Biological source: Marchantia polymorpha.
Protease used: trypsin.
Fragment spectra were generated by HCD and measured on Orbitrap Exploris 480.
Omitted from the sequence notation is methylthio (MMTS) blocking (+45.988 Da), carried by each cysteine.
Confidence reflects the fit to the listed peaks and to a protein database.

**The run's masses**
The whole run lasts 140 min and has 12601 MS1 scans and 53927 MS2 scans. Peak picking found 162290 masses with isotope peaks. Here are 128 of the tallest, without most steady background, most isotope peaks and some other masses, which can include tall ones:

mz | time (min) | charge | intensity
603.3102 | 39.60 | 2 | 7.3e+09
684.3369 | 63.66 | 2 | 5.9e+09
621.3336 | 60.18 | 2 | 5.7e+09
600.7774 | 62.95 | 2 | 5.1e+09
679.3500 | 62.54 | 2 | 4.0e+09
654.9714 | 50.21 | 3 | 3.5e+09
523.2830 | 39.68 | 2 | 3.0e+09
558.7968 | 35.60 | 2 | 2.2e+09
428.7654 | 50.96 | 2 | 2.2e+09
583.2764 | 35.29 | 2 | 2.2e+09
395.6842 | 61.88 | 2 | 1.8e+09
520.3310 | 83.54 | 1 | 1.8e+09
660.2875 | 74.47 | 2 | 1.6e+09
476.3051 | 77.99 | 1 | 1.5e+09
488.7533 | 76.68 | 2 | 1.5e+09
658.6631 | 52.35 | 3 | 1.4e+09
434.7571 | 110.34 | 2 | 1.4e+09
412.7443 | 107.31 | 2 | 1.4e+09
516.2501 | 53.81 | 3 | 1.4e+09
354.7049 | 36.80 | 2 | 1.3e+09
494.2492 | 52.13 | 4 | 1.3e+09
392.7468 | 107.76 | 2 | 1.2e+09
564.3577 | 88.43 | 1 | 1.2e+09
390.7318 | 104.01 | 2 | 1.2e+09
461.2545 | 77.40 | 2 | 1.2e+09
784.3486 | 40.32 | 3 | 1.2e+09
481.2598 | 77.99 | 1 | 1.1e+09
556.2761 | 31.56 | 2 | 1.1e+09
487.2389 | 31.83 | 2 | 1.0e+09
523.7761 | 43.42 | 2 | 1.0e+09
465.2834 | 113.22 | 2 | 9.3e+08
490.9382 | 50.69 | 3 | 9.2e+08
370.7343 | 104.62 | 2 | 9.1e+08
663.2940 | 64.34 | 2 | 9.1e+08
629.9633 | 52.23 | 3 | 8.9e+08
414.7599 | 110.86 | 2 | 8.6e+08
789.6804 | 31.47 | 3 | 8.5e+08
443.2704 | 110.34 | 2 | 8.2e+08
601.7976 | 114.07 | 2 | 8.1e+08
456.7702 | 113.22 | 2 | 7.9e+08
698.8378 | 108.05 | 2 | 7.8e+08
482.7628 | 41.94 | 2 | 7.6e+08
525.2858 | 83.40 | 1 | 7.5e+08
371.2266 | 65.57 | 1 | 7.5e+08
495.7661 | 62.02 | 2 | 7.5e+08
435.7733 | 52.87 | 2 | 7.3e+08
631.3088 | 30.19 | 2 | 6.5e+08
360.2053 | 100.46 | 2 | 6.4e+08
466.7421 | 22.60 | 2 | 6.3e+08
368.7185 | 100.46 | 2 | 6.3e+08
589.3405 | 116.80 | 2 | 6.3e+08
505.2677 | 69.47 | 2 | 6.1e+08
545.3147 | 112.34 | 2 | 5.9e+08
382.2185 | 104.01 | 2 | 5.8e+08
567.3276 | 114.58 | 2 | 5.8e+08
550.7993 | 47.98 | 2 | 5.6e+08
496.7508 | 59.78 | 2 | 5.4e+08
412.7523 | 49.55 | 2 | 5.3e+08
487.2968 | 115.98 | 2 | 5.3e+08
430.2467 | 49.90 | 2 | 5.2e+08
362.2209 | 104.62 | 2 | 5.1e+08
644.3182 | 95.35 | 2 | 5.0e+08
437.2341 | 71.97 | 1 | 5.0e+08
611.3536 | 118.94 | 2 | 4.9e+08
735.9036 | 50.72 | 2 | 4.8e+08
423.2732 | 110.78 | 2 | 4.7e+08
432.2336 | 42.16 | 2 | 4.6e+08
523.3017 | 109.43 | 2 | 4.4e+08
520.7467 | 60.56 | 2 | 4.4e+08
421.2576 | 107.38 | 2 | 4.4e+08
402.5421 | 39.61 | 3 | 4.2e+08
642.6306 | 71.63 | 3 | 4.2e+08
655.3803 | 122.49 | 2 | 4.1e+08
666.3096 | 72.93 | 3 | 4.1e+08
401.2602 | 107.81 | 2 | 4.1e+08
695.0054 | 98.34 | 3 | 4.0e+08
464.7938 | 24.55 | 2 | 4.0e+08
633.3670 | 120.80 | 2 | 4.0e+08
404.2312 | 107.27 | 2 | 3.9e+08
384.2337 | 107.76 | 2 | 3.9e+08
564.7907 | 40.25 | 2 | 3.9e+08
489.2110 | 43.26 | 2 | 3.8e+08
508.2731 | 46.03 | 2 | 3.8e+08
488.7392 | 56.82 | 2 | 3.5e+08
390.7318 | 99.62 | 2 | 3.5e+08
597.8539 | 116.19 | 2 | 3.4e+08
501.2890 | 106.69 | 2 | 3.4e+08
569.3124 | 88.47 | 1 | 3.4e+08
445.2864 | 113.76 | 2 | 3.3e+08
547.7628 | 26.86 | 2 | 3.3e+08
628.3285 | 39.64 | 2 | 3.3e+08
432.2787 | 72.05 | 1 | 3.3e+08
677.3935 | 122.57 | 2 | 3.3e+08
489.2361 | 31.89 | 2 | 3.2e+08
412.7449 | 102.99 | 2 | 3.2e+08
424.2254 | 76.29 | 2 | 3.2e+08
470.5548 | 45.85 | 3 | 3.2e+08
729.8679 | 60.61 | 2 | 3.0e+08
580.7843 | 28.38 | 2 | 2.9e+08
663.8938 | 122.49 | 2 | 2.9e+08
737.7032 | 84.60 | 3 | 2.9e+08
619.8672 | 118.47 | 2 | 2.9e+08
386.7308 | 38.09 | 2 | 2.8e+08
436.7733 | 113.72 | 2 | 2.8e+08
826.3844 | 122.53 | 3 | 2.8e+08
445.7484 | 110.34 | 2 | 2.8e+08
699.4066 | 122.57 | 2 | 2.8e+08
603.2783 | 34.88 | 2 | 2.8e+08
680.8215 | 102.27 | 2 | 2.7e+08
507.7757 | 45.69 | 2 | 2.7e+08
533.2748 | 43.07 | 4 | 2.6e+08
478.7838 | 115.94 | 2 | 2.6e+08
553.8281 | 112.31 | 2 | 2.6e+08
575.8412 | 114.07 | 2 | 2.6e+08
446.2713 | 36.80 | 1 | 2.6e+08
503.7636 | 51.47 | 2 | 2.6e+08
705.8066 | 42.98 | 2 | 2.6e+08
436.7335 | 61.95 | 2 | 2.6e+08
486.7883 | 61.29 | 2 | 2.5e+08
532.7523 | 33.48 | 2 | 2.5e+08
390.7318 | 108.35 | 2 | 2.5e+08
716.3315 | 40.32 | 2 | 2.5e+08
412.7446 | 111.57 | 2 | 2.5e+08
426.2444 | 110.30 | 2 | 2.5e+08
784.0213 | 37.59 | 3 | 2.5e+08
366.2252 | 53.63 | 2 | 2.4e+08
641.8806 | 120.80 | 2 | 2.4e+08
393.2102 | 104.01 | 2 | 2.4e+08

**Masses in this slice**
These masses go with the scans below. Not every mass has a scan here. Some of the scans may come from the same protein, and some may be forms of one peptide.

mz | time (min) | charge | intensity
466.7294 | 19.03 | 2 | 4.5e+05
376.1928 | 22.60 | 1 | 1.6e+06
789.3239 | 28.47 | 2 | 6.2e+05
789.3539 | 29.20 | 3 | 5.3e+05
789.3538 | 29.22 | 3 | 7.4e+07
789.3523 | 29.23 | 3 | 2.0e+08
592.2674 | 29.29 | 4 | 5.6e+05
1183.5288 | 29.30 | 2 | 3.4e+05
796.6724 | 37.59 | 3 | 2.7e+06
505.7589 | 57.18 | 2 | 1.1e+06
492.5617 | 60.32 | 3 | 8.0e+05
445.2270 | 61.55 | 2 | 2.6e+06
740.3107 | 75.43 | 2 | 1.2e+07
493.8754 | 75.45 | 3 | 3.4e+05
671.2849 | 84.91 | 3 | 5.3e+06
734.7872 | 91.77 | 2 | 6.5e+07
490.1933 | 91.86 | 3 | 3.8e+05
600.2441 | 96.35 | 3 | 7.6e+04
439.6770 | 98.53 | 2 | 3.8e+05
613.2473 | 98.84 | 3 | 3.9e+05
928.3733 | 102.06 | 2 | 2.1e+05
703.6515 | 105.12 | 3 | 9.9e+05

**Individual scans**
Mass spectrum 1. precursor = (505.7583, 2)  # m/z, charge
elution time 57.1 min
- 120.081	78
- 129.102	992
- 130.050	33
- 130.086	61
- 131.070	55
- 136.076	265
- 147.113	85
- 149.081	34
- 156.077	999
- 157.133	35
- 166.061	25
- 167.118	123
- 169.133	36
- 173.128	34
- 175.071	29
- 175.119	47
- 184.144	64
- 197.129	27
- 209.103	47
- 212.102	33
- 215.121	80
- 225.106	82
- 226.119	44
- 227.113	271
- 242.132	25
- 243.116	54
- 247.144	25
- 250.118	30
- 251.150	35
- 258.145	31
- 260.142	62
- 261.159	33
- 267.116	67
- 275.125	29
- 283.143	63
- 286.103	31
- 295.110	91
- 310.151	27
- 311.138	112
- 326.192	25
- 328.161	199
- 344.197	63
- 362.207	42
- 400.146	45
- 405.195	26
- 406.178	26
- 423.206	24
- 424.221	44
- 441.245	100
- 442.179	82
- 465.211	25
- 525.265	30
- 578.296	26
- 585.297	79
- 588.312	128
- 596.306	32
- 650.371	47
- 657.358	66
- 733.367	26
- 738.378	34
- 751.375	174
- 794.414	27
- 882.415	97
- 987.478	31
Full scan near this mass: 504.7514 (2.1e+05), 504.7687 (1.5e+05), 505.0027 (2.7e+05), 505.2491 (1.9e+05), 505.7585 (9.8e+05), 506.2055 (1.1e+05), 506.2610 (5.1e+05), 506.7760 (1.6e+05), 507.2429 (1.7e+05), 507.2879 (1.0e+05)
Fragment matches: 156.08 [y1] | 227.11 [y2] | 328.16 [y3] | 441.25 [y4] | 588.31 [y5] | 751.38 [y6] | 882.42 [y7] | 260.14 [b2] | 423.21 [b3] | 209.10 [y2-H2O] | 310.15 [y3-H2O] | 733.37 [y6-H2O] | 242.13 [b2-H2O] | 243.12 [b2-NH3] | 405.20 [b3-H2O] | 406.18 [b3-NH3] | 261.16 [int FL] | 267.12 [int MY-CO] | 283.14 [int YF-CO] | 295.11 [int MY] | 311.14 [int YF] | 344.20 [int FLT-H2O] | 362.21 [int FLT] | 424.22 [int YFL] | 442.18 [int MYF] | 120.08 [imm. F] | 136.08 [imm. Y]
Match: KMYFLTAH - 99%
Protein: Protease 1 (P15636, Achromobacter lyticus), a common contaminant

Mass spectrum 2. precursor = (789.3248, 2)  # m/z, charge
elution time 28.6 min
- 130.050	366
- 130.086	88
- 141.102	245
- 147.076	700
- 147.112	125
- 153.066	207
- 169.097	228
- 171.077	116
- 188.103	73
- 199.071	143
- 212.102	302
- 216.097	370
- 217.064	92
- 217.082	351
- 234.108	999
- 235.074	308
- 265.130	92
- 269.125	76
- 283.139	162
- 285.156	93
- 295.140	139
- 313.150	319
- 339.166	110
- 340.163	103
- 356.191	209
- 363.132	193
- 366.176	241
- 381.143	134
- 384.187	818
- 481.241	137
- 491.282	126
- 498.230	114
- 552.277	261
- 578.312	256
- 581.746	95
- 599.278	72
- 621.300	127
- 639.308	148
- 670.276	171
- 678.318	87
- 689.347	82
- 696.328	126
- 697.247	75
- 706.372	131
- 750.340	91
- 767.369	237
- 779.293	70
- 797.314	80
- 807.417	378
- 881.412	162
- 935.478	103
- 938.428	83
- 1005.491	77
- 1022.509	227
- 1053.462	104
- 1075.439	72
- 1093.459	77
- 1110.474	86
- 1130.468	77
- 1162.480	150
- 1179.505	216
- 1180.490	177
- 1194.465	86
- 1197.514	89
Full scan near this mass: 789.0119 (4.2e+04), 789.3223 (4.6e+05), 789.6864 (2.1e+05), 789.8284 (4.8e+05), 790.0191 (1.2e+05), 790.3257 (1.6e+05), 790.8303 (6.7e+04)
Fragment matches: 147.08 [y1] | 234.11 [y2] | 381.14 [y3] | 697.25 [y7] | 1194.47 [y13] | 169.10 [b2] | 283.14 [b3] | 384.19 [b4] | 481.24 [b5] | 552.28 [b6] | 639.31 [b7] | 696.33 [b8] | 767.37 [b9] | 881.41 [b10] | 938.43 [b11] | 1053.46 [b12] | 1110.47 [b13] | 1197.51 [b14] | 130.05 [y1-NH3] | 216.10 [y2-H2O] | 217.08 [y2-NH3] | 363.13 [y3-H2O] | 1130.47 [y13-CH4SO] | 265.13 [b3-H2O] | 366.18 [b4-H2O] | 621.30 [b7-H2O] | 678.32 [b8-H2O] | 750.34 [b9-NH3] | 1093.46 [b13-NH3] | 1179.51 [b14-H2O] | 1180.49 [b14-NH3] | 141.10 [a2] | 356.19 [a4] | 212.10 [int PN] | 217.06 [int SM[Oxidation]-H2O] | 235.07 [int SM[Oxidation]] | 295.14 [int PNT-H2O] | 313.15 [int PNT] | 498.23 [int PASGAN]
Match: APNTPASGANGDGSM[Oxidation]SQ - 99%
Protein: Protease 1 (P15636, Achromobacter lyticus), a common contaminant

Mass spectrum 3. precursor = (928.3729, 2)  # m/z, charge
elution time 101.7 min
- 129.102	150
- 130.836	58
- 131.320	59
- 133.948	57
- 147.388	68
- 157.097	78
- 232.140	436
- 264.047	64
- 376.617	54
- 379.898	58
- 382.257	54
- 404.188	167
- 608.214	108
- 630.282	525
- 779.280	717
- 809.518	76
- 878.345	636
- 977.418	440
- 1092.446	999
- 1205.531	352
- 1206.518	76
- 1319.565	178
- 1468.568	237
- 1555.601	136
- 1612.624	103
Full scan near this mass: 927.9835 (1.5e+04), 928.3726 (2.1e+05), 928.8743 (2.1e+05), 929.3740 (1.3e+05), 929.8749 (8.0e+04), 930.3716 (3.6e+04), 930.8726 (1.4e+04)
Fragment matches: 232.14 [y2] | 404.19 [y4] | 630.28 [y6] | 779.28 [y7] | 878.35 [y8] | 977.42 [y9] | 1092.45 [y10] | 1205.53 [y11] | 1319.57 [y12] | 1468.57 [y13] | 1555.60 [y14] | 1612.62 [y15] | 157.10 [b2] | 129.10 [a2] | 264.05 [int CN]
Match: GVSGSCNIDVVCPEGDGR - 99%
Protein: Protease 1 (P15636, Achromobacter lyticus), a common contaminant

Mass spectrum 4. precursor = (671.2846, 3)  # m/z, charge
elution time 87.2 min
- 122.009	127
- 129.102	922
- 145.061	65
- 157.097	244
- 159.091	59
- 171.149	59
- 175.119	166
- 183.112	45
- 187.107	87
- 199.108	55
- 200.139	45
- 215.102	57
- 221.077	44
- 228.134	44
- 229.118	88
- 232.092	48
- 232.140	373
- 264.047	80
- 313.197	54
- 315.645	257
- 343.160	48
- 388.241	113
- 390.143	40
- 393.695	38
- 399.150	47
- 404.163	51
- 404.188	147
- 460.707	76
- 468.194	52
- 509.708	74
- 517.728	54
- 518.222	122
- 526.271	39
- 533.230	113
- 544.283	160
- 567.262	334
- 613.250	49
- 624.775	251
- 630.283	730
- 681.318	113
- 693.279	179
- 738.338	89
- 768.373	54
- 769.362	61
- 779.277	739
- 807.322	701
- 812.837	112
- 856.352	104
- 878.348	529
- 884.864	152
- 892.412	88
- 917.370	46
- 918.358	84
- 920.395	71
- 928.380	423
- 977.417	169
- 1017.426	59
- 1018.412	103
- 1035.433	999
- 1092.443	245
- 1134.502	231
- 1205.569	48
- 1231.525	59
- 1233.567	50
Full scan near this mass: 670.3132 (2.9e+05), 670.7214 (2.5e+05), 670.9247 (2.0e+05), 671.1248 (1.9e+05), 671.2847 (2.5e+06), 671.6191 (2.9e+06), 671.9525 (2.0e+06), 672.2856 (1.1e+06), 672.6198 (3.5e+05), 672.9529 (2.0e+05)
Fragment matches: 175.12 [y1] | 388.24 [y3] | 393.70 [y7²⁺] | 468.19 [y8²⁺] | 517.73 [y9²⁺] | 567.26 [y10²⁺] | 624.78 [y11²⁺] | 681.32 [y12²⁺] | 738.34 [y13²⁺] | 812.84 [y14²⁺] | 856.35 [y15²⁺] | 884.86 [y16²⁺] | 928.38 [y17²⁺] | 157.10 [b2] | 768.37 [y7-H2O] | 769.36 [y7-NH3] | 917.37 [y8-H2O] | 918.36 [y8-NH3] | 1017.43 [y9-NH3] | 1231.53 [y11-NH3] | 129.10 [a2] | 232.09 [int SGS] | 343.16 [int NID] | 399.15 [int PEGD]
Match: GVSGSCNIDVVCPEGDGRR - 99%
Protein: Protease 1 (P15636, Achromobacter lyticus), a common contaminant

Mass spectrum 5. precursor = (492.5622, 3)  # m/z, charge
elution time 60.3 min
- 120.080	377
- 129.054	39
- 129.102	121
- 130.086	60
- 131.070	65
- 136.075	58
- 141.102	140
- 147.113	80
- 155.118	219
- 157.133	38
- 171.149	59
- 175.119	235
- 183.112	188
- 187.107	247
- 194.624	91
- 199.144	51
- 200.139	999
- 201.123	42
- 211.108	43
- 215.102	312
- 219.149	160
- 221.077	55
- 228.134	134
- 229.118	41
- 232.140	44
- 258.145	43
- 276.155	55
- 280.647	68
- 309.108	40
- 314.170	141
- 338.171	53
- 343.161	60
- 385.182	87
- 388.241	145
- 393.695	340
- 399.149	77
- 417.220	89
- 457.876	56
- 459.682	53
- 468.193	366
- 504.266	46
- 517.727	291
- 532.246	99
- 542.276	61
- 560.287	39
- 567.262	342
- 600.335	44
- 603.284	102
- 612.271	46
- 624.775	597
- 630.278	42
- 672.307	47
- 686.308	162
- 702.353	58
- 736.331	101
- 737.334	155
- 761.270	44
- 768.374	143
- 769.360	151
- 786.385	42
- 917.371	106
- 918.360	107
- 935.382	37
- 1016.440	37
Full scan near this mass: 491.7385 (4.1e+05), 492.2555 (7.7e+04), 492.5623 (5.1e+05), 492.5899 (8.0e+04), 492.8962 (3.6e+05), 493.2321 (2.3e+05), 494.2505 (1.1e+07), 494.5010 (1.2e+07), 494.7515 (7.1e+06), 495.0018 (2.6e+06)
Relative to scan 4, the neutral mass is about 536.17 Da lighter. Recurring here: that scan's y1, y3, y7²⁺, y8²⁺, y9²⁺, y10²⁺ and y11²⁺.
Fragment matches: 175.12 [y1] | 388.24 [y3] | 194.62 [y3²⁺] | 560.29 [y5] | 280.65 [y5²⁺] | 786.39 [y7] | 393.70 [y7²⁺] | 935.38 [y8] | 468.19 [y8²⁺] | 517.73 [y9²⁺] | 567.26 [y10²⁺] | 624.78 [y11²⁺] | 228.13 [b2] | 343.16 [b3] | 542.28 [y5-H2O] | 672.31 [y6-NH3] | 768.37 [y7-H2O] | 769.36 [y7-NH3] | 385.18 [y7-NH3²⁺] | 917.37 [y8-H2O] | 918.36 [y8-NH3] | 459.68 [y8-NH3²⁺] | 1016.44 [y9-H2O] | 211.11 [b2-NH3] | 200.14 [a2] | 171.15 [int VV-CO] | 187.11 [int DV-CO] | 199.14 [int VV] | 201.12 [int ID-CO] | 215.10 [int DV] | 229.12 [int ID] | 314.17 [int DVV] | 399.15 [int PEGD] | 612.27 [int PEGDGR]
Match: NIDVVCPEGDGRR - 99%
Protein: Protease 1 (P15636, Achromobacter lyticus), a common contaminant

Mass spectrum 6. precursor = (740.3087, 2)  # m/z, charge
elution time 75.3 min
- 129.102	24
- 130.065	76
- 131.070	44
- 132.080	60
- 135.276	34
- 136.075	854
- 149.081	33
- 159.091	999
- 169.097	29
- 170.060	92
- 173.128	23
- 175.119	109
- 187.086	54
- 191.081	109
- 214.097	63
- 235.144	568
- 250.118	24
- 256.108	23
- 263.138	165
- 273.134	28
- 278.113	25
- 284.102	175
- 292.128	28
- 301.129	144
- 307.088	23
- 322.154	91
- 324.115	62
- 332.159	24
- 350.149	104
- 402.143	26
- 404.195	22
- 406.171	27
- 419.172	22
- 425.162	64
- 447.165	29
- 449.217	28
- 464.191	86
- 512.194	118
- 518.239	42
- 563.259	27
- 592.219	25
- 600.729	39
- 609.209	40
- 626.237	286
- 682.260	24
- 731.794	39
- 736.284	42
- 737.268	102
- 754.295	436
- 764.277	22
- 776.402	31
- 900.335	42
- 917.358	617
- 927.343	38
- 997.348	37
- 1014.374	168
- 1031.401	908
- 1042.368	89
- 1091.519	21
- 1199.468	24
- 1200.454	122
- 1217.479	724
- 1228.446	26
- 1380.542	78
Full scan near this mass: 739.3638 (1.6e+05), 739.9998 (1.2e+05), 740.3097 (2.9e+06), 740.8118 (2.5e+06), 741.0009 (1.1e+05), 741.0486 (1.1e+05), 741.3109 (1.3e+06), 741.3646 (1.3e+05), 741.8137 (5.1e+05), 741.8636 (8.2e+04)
Fragment matches: 175.12 [y1] | 324.12 [y2] | 425.16 [y3] | 512.19 [y4] | 626.24 [y5] | 754.30 [y6] | 917.36 [y7] | 1031.40 [y8] | 1217.48 [y9] | 1380.54 [y10] | 263.14 [b2] | 449.22 [b3] | 563.26 [b4] | 307.09 [y2-NH3] | 609.21 [y5-NH3] | 736.28 [y6-H2O] | 737.27 [y6-NH3] | 900.34 [y7-NH3] | 1014.37 [y8-NH3] | 1199.47 [y9-H2O] | 1200.45 [y9-NH3] | 600.73 [y9-NH3²⁺] | 682.26 [y10-NH3²⁺] | 235.14 [a2] | 731.79 [precursor-NH3²⁺] | 250.12 [int NY-CO] | 273.13 [int WN-CO] | 278.11 [int NY] | 292.13 [int YQ] | 301.13 [int WN] | 322.15 [int YW-CO] | 350.15 [int YW] | 406.17 [int NYQ] | 464.19 [int YWN] | 136.08 [imm. Y] | 159.09 [imm. W]
Match: VYWNYQNSTCR - 99%
Protein: Protease 1 (P15636, Achromobacter lyticus), a common contaminant

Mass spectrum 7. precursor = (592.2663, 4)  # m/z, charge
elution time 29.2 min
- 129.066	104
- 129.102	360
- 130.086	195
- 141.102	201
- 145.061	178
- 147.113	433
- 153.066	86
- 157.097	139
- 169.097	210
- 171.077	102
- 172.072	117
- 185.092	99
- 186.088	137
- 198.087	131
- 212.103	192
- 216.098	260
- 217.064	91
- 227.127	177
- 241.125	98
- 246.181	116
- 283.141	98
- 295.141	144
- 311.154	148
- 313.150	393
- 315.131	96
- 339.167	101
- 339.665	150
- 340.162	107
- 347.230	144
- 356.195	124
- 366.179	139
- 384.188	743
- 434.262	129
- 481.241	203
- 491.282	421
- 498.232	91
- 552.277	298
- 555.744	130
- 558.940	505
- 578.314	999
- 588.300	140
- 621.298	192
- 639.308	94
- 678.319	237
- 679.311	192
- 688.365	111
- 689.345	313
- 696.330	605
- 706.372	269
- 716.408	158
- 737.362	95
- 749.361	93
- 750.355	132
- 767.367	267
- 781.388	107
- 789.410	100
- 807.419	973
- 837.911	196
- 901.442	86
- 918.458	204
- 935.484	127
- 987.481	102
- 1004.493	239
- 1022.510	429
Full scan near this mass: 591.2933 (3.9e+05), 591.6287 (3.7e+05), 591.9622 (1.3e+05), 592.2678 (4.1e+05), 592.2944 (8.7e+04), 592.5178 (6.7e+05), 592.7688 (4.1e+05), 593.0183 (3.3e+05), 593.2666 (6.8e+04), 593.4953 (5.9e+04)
Against scan 2, this peptide measures about 788.40 Da heavier. Shared peaks include that scan's b2, b3, b4, b5, b6, b7, b8 and b9. Moved by the same mass: scan 2's y1 to 935.48 (y9 here), y2 to 1022.51 (y10 here).
Fragment matches: 147.11 [y1] | 246.18 [y2] | 347.23 [y3] | 434.26 [y4] | 491.28 [y5] | 578.31 [y6] | 706.37 [y7] | 807.42 [y8] | 935.48 [y9] | 1022.51 [y10] | 169.10 [b2] | 283.14 [b3] | 384.19 [b4] | 481.24 [b5] | 552.28 [b6] | 639.31 [b7] | 696.33 [b8] | 767.37 [b9] | 129.10 [y1-H2O] | 130.09 [y1-NH3] | 688.37 [y7-H2O] | 689.35 [y7-NH3] | 789.41 [y8-H2O] | 918.46 [y9-NH3] | 1004.49 [y10-H2O] | 366.18 [b4-H2O] | 621.30 [b7-H2O] | 678.32 [b8-H2O] | 679.31 [b8-NH3] | 749.36 [b9-H2O] | 141.10 [a2] | 356.20 [a4] | 129.07 [int GA] | 145.06 [int SG] | 172.07 [int NG] | 186.09 [int AN] | 198.09 [int NT-H2O] | 212.10 [int PN] | 216.10 [int NT] | 295.14 [int PNT-H2O] | 313.15 [int PNT] | 498.23 [int PASGAN]
Match: APNTPASGANGDGSM[Oxidation]SQTQSGSTVK - 95%
Protein: Protease 1 (P15636, Achromobacter lyticus), a common contaminant

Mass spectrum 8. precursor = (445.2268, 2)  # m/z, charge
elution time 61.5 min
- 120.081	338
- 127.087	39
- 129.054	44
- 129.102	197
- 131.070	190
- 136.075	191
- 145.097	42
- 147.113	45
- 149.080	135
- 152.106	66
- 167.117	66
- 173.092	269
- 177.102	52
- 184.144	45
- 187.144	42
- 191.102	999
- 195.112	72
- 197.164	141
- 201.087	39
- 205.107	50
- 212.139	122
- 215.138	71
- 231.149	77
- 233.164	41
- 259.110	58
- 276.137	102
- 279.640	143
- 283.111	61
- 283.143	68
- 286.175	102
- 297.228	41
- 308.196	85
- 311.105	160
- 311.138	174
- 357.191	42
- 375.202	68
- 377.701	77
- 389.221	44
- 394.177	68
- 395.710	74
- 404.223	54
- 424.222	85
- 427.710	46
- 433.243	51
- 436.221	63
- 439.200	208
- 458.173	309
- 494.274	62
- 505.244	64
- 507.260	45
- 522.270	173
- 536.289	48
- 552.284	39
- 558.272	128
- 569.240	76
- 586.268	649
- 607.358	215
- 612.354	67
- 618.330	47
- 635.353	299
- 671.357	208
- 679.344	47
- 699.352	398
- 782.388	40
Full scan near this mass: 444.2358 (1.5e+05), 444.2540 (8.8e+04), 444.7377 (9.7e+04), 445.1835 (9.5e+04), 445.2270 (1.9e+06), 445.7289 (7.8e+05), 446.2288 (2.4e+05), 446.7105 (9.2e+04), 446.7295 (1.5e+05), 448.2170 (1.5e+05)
Fragment matches: 191.10 [y2] | 276.14 [b2] | 439.20 [b3] | 586.27 [b4] | 699.35 [b5] | 173.09 [y2-H2O] | 286.18 [y3-H2O] | 433.24 [y4-H2O] | 212.14 [b2-CH4SO] | 259.11 [b2-NH3] | 375.20 [b3-CH4SO] | 522.27 [b4-CH4SO] | 569.24 [b4-NH3] | 635.35 [b5-CH4SO] | 782.39 [b6-H2O] | 558.27 [a4] | 671.36 [a5] | 436.22 [precursor-H2O²⁺] | 187.14 [int LT-CO] | 215.14 [int LT] | 283.11 [int M[Oxidation]Y-CO] | 283.14 [int YF-CO] | 311.11 [int M[Oxidation]Y] | 311.14 [int YF] | 424.22 [int YFL] | 458.17 [int M[Oxidation]YF] | 120.08 [imm. F] | 136.08 [imm. Y]
Match: KM[Oxidation]YFLTA - 95%
Protein: Protease 1 (P15636, Achromobacter lyticus), a common contaminant

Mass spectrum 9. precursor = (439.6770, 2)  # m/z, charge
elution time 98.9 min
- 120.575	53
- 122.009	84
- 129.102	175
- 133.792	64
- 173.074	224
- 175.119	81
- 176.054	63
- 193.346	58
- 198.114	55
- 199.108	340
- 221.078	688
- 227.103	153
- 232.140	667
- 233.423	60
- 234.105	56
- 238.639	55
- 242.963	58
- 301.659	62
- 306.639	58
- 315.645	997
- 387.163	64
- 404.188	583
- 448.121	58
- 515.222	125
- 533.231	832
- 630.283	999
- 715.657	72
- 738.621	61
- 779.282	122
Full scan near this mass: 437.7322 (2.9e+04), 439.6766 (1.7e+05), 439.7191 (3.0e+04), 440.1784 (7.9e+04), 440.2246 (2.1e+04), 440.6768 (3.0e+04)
Against scan 3, the neutral mass is about 977.39 Da lighter. Recurring here: that scan's y2, y4, y6 and y7.
Fragment matches: 175.12 [y1] | 232.14 [y2] | 404.19 [y4] | 533.23 [y5] | 630.28 [y6] | 315.65 [y6²⁺] | 779.28 [y7] | 387.16 [y4-NH3] | 515.22 [y5-H2O] | 306.64 [y6-H2O²⁺] | 221.08 [a2] | 199.11 [int PE-CO] | 227.10 [int PE]
Match: VCPEGDGR - 99%
Protein: Protease 1 (P15636, Achromobacter lyticus), a common contaminant

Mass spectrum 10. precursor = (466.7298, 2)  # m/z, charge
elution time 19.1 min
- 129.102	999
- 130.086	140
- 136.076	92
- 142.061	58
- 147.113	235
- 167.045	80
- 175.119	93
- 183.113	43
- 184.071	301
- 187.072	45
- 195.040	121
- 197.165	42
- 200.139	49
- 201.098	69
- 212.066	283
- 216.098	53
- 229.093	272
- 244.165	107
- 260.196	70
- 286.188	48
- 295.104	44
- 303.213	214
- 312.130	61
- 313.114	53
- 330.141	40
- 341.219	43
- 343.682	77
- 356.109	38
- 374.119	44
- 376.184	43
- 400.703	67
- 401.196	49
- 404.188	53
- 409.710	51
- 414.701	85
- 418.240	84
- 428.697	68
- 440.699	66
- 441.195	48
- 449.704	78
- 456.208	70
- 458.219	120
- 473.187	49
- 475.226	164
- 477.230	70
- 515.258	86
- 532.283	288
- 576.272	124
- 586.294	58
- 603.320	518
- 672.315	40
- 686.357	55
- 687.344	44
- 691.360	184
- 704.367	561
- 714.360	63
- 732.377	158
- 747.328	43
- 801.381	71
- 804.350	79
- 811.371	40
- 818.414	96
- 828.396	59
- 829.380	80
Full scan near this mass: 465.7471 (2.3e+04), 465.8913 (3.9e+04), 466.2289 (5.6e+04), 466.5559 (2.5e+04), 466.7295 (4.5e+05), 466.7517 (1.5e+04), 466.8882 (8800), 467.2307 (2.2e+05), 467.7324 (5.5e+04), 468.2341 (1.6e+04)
Fragment matches: 147.11 [y1] | 303.21 [y2] | 418.24 [y3] | 532.28 [y4] | 603.32 [y5] | 704.37 [y6] | 818.41 [y7] | 409.71 [y7²⁺] | 229.09 [b2] | 330.14 [b3] | 129.10 [y1-H2O] | 130.09 [y1-NH3] | 286.19 [y2-NH3] | 515.26 [y4-NH3] | 586.29 [y5-NH3] | 686.36 [y6-H2O] | 687.34 [y6-NH3] | 343.68 [y6-H2O²⁺] | 801.38 [y7-NH3] | 400.70 [y7-H2O²⁺] | 401.20 [y7-NH3²⁺] | 212.07 [b2-NH3] | 312.13 [b3-H2O] | 313.11 [b3-NH3] | 201.10 [a2] | 458.22 [precursor-NH3²⁺] | 216.10 [int NT]
Match: NNTANDRK - 99%
Protein: Protease 1 (P15636, Achromobacter lyticus), a common contaminant

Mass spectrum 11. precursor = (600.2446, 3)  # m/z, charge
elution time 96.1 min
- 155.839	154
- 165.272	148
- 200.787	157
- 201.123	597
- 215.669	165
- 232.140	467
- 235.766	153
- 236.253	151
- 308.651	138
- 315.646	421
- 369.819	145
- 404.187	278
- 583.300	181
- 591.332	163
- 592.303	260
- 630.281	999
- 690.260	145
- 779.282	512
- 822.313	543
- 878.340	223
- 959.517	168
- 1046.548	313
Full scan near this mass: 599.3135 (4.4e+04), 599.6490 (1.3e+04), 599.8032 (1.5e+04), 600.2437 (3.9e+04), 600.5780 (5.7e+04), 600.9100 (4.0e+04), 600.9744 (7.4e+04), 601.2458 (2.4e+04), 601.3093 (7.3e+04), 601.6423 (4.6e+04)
Against scan 3, this peptide measures about 57.02 Da lighter. Shared peaks include that scan's y2, y4, y6, y7 and y8.
Fragment matches: 232.14 [y2] | 404.19 [y4] | 630.28 [y6] | 315.65 [y6²⁺] | 779.28 [y7] | 878.34 [y8] | 822.31 [b8] | 690.26 [b7-NH3]
Match: VSGSCNIDVVCPEGDGR - 90%
Protein: Protease 1 (P15636, Achromobacter lyticus), a common contaminant

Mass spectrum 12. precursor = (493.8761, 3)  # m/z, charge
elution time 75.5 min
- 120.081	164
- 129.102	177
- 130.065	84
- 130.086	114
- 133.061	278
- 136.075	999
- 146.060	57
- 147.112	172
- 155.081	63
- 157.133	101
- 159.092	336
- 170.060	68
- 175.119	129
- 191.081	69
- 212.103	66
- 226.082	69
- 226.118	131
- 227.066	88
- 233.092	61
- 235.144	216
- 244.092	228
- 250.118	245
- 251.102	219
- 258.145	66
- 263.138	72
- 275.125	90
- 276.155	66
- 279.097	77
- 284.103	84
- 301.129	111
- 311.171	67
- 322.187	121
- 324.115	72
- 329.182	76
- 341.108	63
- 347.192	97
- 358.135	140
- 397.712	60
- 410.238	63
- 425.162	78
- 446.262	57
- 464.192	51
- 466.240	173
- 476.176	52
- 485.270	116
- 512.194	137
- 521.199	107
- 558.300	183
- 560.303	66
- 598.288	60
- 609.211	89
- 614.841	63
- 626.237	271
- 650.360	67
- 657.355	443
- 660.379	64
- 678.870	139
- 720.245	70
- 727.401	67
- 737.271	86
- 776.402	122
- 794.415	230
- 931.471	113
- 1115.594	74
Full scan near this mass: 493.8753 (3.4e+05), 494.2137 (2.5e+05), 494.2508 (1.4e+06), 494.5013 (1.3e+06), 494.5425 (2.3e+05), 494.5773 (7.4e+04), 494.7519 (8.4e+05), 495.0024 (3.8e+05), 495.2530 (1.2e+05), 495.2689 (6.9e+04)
The same neutral mass as scan 6, at another charge and at about the same time. Recurring here: that scan's b2, y1, y2, y3, y4 and y5.
Fragment matches: 175.12 [y1] | 324.12 [y2] | 425.16 [y3] | 512.19 [y4] | 626.24 [y5] | 263.14 [b2] | 609.21 [y5-NH3] | 737.27 [y6-NH3] | 235.14 [a2] | 464.19 [int YWN] | 136.08 [imm. Y] | 159.09 [imm. W]
Match: VYWNYQNSTCR - 95%
Protein: Protease 1 (P15636, Achromobacter lyticus), a common contaminant

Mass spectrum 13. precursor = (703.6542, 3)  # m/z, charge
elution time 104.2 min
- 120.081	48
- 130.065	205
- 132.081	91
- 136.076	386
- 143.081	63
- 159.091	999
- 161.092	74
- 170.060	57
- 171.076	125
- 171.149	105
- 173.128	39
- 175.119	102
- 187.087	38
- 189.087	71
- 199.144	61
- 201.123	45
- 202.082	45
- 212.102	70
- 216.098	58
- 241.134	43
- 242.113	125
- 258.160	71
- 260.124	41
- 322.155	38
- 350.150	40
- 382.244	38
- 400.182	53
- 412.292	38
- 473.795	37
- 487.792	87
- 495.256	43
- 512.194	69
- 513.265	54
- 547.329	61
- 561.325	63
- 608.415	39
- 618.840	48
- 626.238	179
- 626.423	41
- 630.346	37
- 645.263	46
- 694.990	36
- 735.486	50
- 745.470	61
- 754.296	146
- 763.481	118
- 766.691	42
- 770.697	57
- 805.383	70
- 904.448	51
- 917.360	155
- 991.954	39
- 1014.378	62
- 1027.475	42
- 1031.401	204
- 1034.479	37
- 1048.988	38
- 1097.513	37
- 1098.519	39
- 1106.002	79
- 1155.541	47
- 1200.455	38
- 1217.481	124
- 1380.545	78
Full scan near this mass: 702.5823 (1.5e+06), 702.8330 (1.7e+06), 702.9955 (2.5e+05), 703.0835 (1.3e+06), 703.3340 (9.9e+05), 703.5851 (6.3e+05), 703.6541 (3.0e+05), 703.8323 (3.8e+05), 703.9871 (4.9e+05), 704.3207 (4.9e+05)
Relative to scan 12, the neutral mass is about 629.33 Da heavier. Recurring here: that scan's y1, y4 and y5.
Fragment matches: 175.12 [y1] | 512.19 [y4] | 626.24 [y5] | 754.30 [y6] | 917.36 [y7] | 1031.40 [y8] | 1217.48 [y9] | 1380.55 [y10] | 189.09 [b2] | 260.12 [b3] | 630.35 [b7] | 1014.38 [y8-NH3] | 1200.46 [y9-NH3] | 171.08 [b2-H2O] | 242.11 [b3-H2O] | 400.18 [b5-H2O] | 513.27 [b6-H2O] | 161.09 [a2] | 143.08 [int AA] | 171.15 [int VV-CO] | 173.13 [int SI-CO] | 199.14 [int VV] | 201.12 [int SI] | 202.08 [int NS] | 322.16 [int YW-CO] | 350.15 [int YW] | 136.08 [imm. Y] | 159.09 [imm. W]
Match: STAASIVVYWNYQNSTCR - 99%
Protein: Protease 1 (P15636, Achromobacter lyticus), a common contaminant

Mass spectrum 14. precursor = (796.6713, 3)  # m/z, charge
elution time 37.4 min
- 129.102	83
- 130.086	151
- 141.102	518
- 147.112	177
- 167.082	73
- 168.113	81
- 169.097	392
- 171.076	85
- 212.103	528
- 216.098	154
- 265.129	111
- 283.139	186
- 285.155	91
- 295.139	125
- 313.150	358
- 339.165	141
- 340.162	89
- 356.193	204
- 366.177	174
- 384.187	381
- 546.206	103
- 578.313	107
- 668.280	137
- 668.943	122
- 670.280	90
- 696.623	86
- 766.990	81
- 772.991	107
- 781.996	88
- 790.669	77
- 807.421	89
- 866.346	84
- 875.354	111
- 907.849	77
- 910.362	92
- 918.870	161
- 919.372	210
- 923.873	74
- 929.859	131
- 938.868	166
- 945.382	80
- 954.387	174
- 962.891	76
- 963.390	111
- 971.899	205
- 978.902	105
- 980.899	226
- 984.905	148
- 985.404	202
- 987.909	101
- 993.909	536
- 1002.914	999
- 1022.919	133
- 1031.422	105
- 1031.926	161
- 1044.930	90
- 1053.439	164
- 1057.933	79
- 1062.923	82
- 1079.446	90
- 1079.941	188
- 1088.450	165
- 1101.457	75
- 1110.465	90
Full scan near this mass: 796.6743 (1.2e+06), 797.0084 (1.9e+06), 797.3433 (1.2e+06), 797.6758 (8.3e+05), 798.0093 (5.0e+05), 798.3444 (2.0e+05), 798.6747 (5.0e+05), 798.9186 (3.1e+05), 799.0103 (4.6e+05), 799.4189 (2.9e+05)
Fragment matches: 147.11 [y1] | 578.31 [y6] | 807.42 [y8] | 875.35 [y18²⁺] | 918.87 [y19²⁺] | 954.39 [y20²⁺] | 1002.91 [y21²⁺] | 1053.44 [y22²⁺] | 1110.47 [y23²⁺] | 772.99 [y24³⁺] | 169.10 [b2] | 283.14 [b3] | 384.19 [b4] | 129.10 [y1-H2O] | 130.09 [y1-NH3] | 866.35 [y18-H2O²⁺] | 910.36 [y19-NH3²⁺] | 945.38 [y20-H2O²⁺] | 993.91 [y21-H2O²⁺] | 1044.93 [y22-NH3²⁺] | 1101.46 [y23-H2O²⁺] | 265.13 [b3-H2O] | 366.18 [b4-H2O] | 141.10 [a2] | 356.19 [a4] | 790.67 [precursor-H2O³⁺] | 212.10 [int PN] | 216.10 [int NT] | 295.14 [int PNT-H2O] | 313.15 [int PNT] | 919.37 [y19²⁺ isotope]
Match: APNTPASGANGDGSMSQTQSGSTVK, carrying a calcium ion in place of two protons (+37.947 Da) at an undetermined site - 40%
Protein: Protease 1 (P15636, Achromobacter lyticus), a common contaminant, if the peptide is right

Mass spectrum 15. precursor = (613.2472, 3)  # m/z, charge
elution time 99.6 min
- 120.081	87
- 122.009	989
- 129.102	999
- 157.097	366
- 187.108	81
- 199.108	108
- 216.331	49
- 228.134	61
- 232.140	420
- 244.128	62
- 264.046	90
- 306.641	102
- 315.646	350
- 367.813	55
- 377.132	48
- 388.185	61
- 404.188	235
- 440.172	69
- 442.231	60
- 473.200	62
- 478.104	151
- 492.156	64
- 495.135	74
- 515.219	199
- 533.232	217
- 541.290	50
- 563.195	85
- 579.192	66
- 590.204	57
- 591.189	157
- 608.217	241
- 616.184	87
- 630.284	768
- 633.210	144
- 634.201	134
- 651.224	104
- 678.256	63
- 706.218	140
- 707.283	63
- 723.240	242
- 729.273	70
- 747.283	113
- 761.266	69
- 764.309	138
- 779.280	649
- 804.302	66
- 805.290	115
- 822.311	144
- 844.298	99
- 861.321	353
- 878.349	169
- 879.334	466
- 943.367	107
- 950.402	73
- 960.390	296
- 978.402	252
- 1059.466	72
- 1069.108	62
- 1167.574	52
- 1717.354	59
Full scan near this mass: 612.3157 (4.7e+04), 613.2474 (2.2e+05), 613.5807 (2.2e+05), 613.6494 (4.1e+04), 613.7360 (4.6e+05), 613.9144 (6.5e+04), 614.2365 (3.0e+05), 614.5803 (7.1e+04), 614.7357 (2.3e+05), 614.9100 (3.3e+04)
Compared with scan 3, this peptide measures about 18.01 Da lighter. Recurring here: scan 3's b2, y2, y4, y6, y7 and y8.
Fragment matches: 232.14 [y2] | 404.19 [y4] | 533.23 [y5] | 630.28 [y6] | 315.65 [y6²⁺] | 779.28 [y7] | 878.35 [y8] | 157.10 [b2] | 244.13 [b3] | 388.19 [b5] | 651.22 [b7] | 764.31 [b8] | 861.32 [b9] | 960.39 [b10] | 1059.47 [b11] | 515.22 [y5-H2O] | 306.64 [y6-H2O²⁺] | 761.27 [y7-H2O] | 633.21 [b7-H2O] | 634.20 [b7-NH3] | 747.28 [b8-NH3] | 844.30 [b9-NH3] | 943.37 [b10-NH3] | 129.10 [a2] | 187.11 [int VS] | 228.13 [int NI] | 264.05 [int CN] | 377.13 [int CNI]
Match: GVSGSCNID[Dehydrated]VVCPEGDGR - 85%
Protein: Protease 1 (P15636, Achromobacter lyticus), a common contaminant

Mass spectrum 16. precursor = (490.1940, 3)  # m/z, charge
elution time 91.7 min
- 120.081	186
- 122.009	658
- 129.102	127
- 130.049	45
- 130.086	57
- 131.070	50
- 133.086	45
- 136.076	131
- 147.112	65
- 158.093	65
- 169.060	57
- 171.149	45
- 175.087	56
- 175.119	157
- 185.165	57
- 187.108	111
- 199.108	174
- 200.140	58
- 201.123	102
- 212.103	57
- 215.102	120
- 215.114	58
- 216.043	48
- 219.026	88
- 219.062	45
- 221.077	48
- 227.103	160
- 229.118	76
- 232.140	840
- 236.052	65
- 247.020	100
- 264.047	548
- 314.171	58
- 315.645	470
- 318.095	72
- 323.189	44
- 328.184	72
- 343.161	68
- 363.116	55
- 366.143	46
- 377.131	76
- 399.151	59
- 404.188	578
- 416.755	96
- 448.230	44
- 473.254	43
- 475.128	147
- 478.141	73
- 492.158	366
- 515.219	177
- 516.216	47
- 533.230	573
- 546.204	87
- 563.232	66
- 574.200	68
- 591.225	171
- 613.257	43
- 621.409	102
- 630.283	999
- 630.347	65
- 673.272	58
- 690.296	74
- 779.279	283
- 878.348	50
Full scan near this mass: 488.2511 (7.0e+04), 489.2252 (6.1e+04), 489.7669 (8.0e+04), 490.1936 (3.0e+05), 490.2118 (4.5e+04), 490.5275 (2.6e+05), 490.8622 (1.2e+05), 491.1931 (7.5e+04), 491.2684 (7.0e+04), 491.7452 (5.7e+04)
Relative to scan 11, this peptide measures about 330.15 Da lighter. The peaks in common include that scan's y2, y4, y6, y6²⁺, y7 and y8. Moved by the same mass: that scan's b8 to 492.16 (b4 here).
Fragment matches: 175.12 [y1] | 232.14 [y2] | 404.19 [y4] | 533.23 [y5] | 630.28 [y6] | 315.65 [y6²⁺] | 779.28 [y7] | 878.35 [y8] | 264.05 [b2] | 377.13 [b3] | 492.16 [b4] | 591.23 [b5] | 690.30 [b6] | 158.09 [y1-NH3] | 215.11 [y2-NH3] | 515.22 [y5-H2O] | 613.26 [y6-NH3] | 247.02 [b2-NH3] | 475.13 [b4-NH3] | 574.20 [b5-NH3] | 673.27 [b6-NH3] | 122.01 [a1] | 236.05 [a2] | 563.23 [a5] | 187.11 [int DV-CO] | 199.11 [int PE-CO] | 201.12 [int ID-CO] | 215.10 [int DV] | 227.10 [int PE] | 229.12 [int ID] | 314.17 [int DVV] | 328.18 [int IDV] | 343.16 [int NID] | 399.15 [int PEGD]
Match: CNIDVVCPEGDGR - 99%
Protein: Protease 1 (P15636, Achromobacter lyticus), a common contaminant

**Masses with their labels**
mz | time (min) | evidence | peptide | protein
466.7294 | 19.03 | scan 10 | NNTANDRK | Protease 1 (P15636) of Achromobacter lyticus, a contaminant
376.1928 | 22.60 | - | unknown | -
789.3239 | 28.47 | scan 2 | APNTPASGANGDGSM[Oxidation]SQ | Protease 1 (P15636) of Achromobacter lyticus, a contaminant
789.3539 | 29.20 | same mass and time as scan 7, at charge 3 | APNTPASGANGDGSM[Oxidation]SQTQSGSTVK | Protease 1 (P15636) of Achromobacter lyticus, a contaminant
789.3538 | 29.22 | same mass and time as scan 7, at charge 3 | APNTPASGANGDGSM[Oxidation]SQTQSGSTVK | Protease 1 (P15636) of Achromobacter lyticus, a contaminant
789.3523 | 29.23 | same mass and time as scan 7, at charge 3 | APNTPASGANGDGSM[Oxidation]SQTQSGSTVK | Protease 1 (P15636) of Achromobacter lyticus, a contaminant
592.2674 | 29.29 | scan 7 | APNTPASGANGDGSM[Oxidation]SQTQSGSTVK | Protease 1 (P15636) of Achromobacter lyticus, a contaminant
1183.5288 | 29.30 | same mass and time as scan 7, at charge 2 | APNTPASGANGDGSM[Oxidation]SQTQSGSTVK | Protease 1 (P15636) of Achromobacter lyticus, a contaminant
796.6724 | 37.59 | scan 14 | APNTPASGANGDGSMSQTQSGSTVK + a calcium ion in place of two protons (+37.947 Da) (site open) (only a guess) | Protease 1 (P15636) of Achromobacter lyticus, a contaminant, if the peptide is right
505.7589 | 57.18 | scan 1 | KMYFLTAH | Protease 1 (P15636) of Achromobacter lyticus, a contaminant
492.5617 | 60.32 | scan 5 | NIDVVCPEGDGRR | Protease 1 (P15636) of Achromobacter lyticus, a contaminant
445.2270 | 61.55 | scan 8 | KM[Oxidation]YFLTA | Protease 1 (P15636) of Achromobacter lyticus, a contaminant
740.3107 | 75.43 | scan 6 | VYWNYQNSTCR | Protease 1 (P15636) of Achromobacter lyticus, a contaminant
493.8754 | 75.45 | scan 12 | VYWNYQNSTCR | Protease 1 (P15636) of Achromobacter lyticus, a contaminant
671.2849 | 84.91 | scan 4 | GVSGSCNIDVVCPEGDGRR | Protease 1 (P15636) of Achromobacter lyticus, a contaminant
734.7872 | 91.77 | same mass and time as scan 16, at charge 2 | CNIDVVCPEGDGR | Protease 1 (P15636) of Achromobacter lyticus, a contaminant
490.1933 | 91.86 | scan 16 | CNIDVVCPEGDGR | Protease 1 (P15636) of Achromobacter lyticus, a contaminant
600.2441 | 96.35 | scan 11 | VSGSCNIDVVCPEGDGR | Protease 1 (P15636) of Achromobacter lyticus, a contaminant
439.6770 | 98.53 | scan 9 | VCPEGDGR | Protease 1 (P15636) of Achromobacter lyticus, a contaminant
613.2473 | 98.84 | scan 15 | GVSGSCNID[Dehydrated]VVCPEGDGR | Protease 1 (P15636) of Achromobacter lyticus, a contaminant
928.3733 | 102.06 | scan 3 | GVSGSCNIDVVCPEGDGR | Protease 1 (P15636) of Achromobacter lyticus, a contaminant
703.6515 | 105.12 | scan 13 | STAASIVVYWNYQNSTCR | Protease 1 (P15636) of Achromobacter lyticus, a contaminant

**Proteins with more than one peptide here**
- Scans 1, 2, 3, 4, 5, 6, 7, 8, 9, 10, 11, 12, 13, 15 and 16: 13 peptides of Protease 1 (P15636, Achromobacter lyticus), a common contaminant. These scans cover residues 206-224, 247-261 and 269-311 of its 653 residues. Scan 14 may belong here too.